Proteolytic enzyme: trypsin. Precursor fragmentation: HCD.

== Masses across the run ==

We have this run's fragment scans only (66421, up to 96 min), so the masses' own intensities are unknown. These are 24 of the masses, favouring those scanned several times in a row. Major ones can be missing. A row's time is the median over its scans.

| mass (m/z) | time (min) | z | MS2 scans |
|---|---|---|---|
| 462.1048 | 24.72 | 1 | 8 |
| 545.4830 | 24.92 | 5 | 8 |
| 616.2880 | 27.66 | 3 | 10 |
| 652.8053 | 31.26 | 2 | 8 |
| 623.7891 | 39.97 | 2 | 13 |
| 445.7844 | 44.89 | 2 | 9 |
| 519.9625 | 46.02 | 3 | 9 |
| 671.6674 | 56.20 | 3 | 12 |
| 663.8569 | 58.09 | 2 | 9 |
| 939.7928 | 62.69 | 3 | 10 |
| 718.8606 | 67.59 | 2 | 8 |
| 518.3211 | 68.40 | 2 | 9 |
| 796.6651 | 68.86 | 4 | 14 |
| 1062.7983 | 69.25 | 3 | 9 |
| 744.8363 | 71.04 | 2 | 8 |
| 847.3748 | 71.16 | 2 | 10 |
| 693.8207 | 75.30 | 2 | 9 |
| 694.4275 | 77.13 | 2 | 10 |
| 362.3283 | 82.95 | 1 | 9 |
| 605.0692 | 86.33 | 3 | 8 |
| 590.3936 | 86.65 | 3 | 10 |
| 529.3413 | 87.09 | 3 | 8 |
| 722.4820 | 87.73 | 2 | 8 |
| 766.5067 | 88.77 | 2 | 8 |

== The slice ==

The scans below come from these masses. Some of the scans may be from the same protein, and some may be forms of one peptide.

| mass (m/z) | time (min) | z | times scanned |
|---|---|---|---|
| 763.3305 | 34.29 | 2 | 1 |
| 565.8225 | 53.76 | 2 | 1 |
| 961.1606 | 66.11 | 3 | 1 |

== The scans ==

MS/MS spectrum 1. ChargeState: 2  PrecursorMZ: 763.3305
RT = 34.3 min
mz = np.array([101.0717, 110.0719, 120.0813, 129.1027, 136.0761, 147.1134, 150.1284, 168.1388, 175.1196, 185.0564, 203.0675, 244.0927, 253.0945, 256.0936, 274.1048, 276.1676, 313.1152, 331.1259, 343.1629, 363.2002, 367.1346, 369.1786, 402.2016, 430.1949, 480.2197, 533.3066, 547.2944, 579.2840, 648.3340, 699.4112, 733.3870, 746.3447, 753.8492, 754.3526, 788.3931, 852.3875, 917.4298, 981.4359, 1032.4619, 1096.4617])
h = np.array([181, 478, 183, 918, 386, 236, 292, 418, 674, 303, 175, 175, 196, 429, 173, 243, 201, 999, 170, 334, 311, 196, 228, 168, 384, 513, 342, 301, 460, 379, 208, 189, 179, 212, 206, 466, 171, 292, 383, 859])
Possible identities:
  DSAGVDEGM(ox)N(deam)GLSTR (prob. 99%)
Ion assignments:
175.12	y(1)
185.06	b(2)-H2O
203.07	b(2)
256.09	b(3)-H2O
274.10	b(3)
276.17	y(2)
313.12	b(4)-H2O
331.13	b(4)
343.16	int AGVD
363.20	y(3)
402.20	a(5)
430.19	b(5)
533.31	y(5)
648.33	y(6)
788.39	y(8)-CH4SO
852.39	y(8)
917.43	y(9)-CH4SO
981.44	y(9)
1032.46	y(10)-CH4SO
1096.46	y(10)

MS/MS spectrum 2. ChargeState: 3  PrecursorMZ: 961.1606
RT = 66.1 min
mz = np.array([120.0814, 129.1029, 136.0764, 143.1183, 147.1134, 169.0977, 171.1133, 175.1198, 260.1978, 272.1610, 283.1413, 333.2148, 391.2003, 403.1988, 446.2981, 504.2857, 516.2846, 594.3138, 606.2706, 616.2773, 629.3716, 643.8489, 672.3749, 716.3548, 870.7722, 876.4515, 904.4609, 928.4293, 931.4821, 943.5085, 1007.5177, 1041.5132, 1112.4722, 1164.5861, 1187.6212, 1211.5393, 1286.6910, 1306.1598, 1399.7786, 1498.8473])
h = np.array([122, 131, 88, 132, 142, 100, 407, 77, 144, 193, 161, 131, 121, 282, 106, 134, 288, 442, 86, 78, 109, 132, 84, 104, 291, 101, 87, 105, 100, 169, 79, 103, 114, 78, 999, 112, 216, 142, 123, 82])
Possible identities:
  VATPANWQDGDEVVIVPSLKDEEEIK (prob. 90%)
Ion assignments:
129.10	y(1)-H2O
143.12	a(2)
147.11	y(1)
169.10	int PA
171.11	b(2)
260.20	y(2)
272.16	b(3)
283.14	int PAN
594.31	y(10)(2+)
643.85	y(11)(2+)
870.77	y(23)(3+)
904.46	y(24)(3+)
1007.52	y(18)(2+)
1164.59	y(20)(2+)
1187.62	y(10)
1286.69	y(11)
1399.78	y(12)
1498.85	y(13)

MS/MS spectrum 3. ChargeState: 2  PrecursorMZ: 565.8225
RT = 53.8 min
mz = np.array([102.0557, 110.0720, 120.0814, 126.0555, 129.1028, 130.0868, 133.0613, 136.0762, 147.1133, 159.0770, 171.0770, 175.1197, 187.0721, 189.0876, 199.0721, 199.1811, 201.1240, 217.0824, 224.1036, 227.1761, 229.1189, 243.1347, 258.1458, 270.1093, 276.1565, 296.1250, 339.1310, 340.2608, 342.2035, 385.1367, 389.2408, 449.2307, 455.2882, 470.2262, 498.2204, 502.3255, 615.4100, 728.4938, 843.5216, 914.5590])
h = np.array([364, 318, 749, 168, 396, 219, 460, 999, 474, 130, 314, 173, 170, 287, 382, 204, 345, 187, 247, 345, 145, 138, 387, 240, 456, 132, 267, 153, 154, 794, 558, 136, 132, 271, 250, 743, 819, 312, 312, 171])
Possible identities:
  ESADIILLEK (prob. 99%)
Ion assignments:
102.06	a(1)
129.10	y(1)-H2O
130.09	y(1)-NH3
147.11	y(1)
159.08	int SA
187.07	int AD
189.09	a(2)
199.07	b(2)-H2O
199.18	int II-CO
201.12	int DI-CO
217.08	b(2)
227.18	int II
229.12	int DI
243.13	int LE
258.15	y(2)-H2O
270.11	b(3)-H2O
276.16	y(2)
340.26	int IIL
342.20	int DII
385.14	b(4)-H2O
389.24	y(3)
455.29	int DIIL
498.22	b(5)-H2O
502.33	y(4)
615.41	y(5)
728.49	y(6)
843.52	y(7)
914.56	y(8)

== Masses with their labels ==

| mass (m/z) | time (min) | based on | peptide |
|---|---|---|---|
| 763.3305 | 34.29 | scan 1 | DSAGVDEGM(ox)N(deam)GLSTR |
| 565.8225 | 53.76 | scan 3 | ESADIILLEK |
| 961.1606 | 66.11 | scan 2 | VATPANWQDGDEVVIVPSLKDEEEIK |